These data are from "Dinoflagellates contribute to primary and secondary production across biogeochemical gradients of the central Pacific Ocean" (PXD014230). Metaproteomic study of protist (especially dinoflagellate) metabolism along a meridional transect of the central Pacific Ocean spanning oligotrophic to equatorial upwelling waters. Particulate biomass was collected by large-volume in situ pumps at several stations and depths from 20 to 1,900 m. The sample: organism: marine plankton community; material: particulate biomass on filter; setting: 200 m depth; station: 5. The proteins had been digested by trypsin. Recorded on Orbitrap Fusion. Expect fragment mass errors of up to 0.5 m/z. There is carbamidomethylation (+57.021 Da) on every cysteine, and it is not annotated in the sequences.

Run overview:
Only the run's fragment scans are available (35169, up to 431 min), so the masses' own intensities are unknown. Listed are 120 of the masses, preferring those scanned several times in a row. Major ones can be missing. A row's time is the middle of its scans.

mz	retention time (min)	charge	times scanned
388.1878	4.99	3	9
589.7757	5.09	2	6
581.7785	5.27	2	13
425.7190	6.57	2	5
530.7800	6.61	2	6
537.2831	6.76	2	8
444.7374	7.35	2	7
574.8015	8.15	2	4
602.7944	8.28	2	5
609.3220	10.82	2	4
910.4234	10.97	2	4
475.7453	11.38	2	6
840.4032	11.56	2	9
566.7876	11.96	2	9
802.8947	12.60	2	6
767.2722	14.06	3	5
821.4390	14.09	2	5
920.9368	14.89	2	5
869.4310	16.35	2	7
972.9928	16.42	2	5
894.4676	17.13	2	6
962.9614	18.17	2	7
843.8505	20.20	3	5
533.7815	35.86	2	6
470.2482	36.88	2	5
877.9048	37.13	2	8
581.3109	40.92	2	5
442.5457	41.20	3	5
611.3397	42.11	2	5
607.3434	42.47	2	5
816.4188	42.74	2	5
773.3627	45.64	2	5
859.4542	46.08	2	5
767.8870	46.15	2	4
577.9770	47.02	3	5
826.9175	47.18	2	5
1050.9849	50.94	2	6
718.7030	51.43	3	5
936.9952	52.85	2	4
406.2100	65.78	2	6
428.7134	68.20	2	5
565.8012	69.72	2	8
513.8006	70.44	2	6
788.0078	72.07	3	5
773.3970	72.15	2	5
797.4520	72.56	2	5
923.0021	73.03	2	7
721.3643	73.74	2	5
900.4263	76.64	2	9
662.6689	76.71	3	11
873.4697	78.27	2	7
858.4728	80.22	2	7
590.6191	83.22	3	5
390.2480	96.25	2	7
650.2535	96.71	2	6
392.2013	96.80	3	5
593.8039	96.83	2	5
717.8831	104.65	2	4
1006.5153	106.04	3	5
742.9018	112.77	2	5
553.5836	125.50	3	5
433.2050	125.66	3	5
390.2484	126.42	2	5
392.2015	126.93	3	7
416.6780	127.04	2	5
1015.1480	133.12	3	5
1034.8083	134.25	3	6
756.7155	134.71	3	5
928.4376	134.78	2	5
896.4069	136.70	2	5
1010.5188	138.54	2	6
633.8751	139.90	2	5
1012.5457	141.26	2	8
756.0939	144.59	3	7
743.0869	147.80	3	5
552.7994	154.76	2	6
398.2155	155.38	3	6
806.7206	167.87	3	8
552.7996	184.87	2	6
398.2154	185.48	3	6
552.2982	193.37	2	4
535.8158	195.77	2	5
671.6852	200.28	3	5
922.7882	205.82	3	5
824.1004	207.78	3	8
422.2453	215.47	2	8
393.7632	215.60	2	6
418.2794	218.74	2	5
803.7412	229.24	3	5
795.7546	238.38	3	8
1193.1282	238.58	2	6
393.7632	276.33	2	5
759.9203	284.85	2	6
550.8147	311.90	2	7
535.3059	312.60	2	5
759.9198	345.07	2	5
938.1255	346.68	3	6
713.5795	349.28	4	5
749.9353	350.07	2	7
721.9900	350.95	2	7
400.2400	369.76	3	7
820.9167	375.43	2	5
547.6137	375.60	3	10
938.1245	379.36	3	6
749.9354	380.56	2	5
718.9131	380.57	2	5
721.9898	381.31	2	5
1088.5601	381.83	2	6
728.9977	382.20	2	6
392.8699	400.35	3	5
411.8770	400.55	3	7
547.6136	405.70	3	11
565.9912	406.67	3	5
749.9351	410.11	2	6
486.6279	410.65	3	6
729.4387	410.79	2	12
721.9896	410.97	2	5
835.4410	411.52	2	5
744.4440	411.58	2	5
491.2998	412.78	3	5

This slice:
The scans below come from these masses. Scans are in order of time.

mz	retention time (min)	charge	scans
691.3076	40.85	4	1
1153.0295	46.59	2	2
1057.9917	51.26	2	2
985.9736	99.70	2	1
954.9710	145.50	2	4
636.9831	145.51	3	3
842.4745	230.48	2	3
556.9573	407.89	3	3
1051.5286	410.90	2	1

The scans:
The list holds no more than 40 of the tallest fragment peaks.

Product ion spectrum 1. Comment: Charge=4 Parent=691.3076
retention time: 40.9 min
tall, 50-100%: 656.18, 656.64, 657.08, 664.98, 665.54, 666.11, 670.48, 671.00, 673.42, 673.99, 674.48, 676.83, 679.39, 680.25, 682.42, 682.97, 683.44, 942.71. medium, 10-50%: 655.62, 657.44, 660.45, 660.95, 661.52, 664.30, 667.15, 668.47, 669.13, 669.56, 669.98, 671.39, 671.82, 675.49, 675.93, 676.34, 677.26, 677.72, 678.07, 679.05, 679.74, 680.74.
Match: none found

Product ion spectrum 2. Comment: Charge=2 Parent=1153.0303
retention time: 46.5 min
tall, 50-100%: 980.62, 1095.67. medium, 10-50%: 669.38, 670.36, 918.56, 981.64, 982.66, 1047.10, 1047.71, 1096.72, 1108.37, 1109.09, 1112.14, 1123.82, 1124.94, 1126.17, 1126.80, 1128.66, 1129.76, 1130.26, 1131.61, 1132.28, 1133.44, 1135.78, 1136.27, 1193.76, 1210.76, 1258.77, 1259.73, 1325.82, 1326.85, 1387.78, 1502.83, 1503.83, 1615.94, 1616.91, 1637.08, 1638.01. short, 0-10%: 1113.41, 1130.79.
Match: LVTDNFLEDYDPTIEDSYR
Posterior probability: 85%
Other possibilities: none
Matched peaks:
  669.38 y5
  980.62 y8
  1095.67 y9
  1258.77 y10
  1502.83 y12
  1615.94 y13
  1047.10 y17^2+
  1047.71 b9
  1210.76 b10
  1325.82 b11
  1637.08 b14
  1193.76 b10-17
  670.36 y5 13C
  981.64 y8 13C
  1096.72 y9 13C
  1259.73 y10 13C
  1326.85 b11 13C
  1503.83 y12 13C
  1616.91 y13 13C
  1638.01 b14 13C

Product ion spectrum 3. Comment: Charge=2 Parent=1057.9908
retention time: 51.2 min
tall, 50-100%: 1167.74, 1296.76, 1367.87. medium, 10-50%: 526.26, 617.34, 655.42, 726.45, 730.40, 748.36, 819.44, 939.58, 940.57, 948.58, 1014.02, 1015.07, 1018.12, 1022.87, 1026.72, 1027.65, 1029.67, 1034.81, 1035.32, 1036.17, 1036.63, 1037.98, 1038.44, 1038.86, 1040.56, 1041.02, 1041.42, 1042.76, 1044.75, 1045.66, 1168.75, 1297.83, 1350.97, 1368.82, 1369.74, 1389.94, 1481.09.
Match: no confident match

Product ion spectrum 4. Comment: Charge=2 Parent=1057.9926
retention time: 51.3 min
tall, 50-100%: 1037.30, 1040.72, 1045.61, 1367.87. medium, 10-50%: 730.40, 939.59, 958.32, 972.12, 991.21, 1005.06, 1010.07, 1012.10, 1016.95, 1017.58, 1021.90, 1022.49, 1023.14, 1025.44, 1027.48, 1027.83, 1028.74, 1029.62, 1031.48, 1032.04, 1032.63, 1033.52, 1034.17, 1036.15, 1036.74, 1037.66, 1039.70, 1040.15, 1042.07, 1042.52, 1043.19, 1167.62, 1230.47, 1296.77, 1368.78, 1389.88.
Match: not identified

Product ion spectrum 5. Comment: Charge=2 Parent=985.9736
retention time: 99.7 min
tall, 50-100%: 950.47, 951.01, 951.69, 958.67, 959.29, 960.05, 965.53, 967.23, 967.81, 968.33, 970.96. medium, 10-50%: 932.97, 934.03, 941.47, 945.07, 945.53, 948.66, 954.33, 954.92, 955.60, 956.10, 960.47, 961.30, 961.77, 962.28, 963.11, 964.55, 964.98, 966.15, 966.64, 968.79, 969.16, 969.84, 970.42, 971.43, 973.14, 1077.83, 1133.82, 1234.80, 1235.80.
Match: AGCVGYETGGAQYQAGLIR
Posterior probability: 60%
Other possibilities: none
Matched peaks:
  948.66 y8
  1234.80 y12
  941.47 y18-18^2+
  1235.80 y12 13C

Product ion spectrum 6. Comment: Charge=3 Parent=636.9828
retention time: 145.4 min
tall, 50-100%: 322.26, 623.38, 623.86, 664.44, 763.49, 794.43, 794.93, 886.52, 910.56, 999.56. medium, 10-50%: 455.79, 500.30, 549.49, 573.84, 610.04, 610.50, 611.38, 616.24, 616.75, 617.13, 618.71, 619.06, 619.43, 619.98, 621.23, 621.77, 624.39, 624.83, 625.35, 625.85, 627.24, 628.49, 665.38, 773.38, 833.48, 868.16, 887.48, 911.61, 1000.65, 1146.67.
Match: DEEGQDVLLFVDNIFR
Posterior probability: 99%
Other possibilities: none
Matched peaks:
  322.26 y2
  549.49 y4
  664.44 y5
  763.49 y6
  910.56 y7
  455.79 y7^2+
  618.71 y10^2+
  773.38 b7
  886.52 b8
  999.56 b9
  500.30 b9^2+
  1146.67 b10
  573.84 b10^2+
  623.38 b11^2+
  794.43 b14^2+
  868.16 b15^2+
  665.38 y5 13C
  887.48 b8 13C
  911.61 y7 13C
  1000.65 b9 13C

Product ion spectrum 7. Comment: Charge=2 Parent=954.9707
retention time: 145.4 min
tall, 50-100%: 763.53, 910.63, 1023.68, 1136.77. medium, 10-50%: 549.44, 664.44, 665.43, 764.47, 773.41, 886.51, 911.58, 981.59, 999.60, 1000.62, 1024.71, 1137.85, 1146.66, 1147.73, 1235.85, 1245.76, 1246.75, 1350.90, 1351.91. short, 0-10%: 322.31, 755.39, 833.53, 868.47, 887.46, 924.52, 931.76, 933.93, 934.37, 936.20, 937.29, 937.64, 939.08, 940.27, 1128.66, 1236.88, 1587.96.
The same neutral mass as scan 6, in a different charge state and at about the same time. Recurring here: scan 6's b8, b9, b10, y2, y4, y5, y6 and y7.
Match: DEEGQDVLLFVDNIFR
Posterior probability: 99%
Other possibilities: none
Matched peaks:
  322.31 y2
  549.44 y4
  664.44 y5
  763.53 y6
  910.63 y7
  1023.68 y8
  1136.77 y9
  1235.85 y10
  1350.90 y11
  773.41 b7
  886.51 b8
  999.60 b9
  1146.66 b10
  1245.76 b11
  1587.96 b14
  755.39 b7-18
  868.47 b8-18
  981.59 b9-18
  1128.66 b10-18
  665.43 y5 13C
  764.47 y6 13C
  887.46 b8 13C
  911.58 y7 13C
  1000.62 b9 13C
  1024.71 y8 13C
  1137.85 y9 13C
  1147.73 b10 13C
  1236.88 y10 13C
  1246.75 b11 13C
  1351.91 y11 13C

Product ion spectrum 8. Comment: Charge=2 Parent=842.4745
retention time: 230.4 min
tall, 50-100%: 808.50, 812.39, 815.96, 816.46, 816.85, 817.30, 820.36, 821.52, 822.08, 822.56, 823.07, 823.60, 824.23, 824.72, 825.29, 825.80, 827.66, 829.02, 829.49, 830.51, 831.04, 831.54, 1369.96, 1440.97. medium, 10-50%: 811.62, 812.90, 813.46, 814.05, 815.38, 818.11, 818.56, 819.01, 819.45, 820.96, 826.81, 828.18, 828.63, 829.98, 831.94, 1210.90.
Match: NFIVANAVENILAAPK
Posterior probability: 90%
Other possibilities: none
Matched peaks:
  1210.90 y12
  829.49 b8
  1369.96 b13
  1440.97 b14

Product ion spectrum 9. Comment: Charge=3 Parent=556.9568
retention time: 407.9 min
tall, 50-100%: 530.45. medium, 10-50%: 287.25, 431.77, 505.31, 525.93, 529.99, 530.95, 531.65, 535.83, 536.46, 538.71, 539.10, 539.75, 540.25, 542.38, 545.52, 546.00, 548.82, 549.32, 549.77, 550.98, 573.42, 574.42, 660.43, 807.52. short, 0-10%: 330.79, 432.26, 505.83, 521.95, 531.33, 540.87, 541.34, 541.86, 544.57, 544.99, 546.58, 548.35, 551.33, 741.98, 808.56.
Match: unknown

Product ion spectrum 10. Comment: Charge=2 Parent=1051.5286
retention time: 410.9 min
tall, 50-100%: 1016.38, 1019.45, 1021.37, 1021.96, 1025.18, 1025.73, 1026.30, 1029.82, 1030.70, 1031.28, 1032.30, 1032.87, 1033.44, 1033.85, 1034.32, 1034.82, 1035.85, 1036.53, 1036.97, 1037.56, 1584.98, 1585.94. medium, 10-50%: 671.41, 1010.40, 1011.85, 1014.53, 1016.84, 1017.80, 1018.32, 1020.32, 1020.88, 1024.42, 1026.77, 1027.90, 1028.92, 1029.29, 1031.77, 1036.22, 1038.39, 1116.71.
Match: IYQLPDQQFANLYWFR
Posterior probability: 60%
Other possibilities: none
Matched peaks:
  671.41 y4
  1116.71 y8
  1584.98 y12
  1585.94 y12 13C

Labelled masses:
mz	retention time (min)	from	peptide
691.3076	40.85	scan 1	unknown
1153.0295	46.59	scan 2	LVTDNFLEDYDPTIEDSYR
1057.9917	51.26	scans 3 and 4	unknown
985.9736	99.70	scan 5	AGCVGYETGGAQYQAGLIR (uncertain)
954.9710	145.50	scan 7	DEEGQDVLLFVDNIFR
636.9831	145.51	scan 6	DEEGQDVLLFVDNIFR
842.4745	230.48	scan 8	NFIVANAVENILAAPK
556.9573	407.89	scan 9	unknown
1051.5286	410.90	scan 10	IYQLPDQQFANLYWFR (uncertain)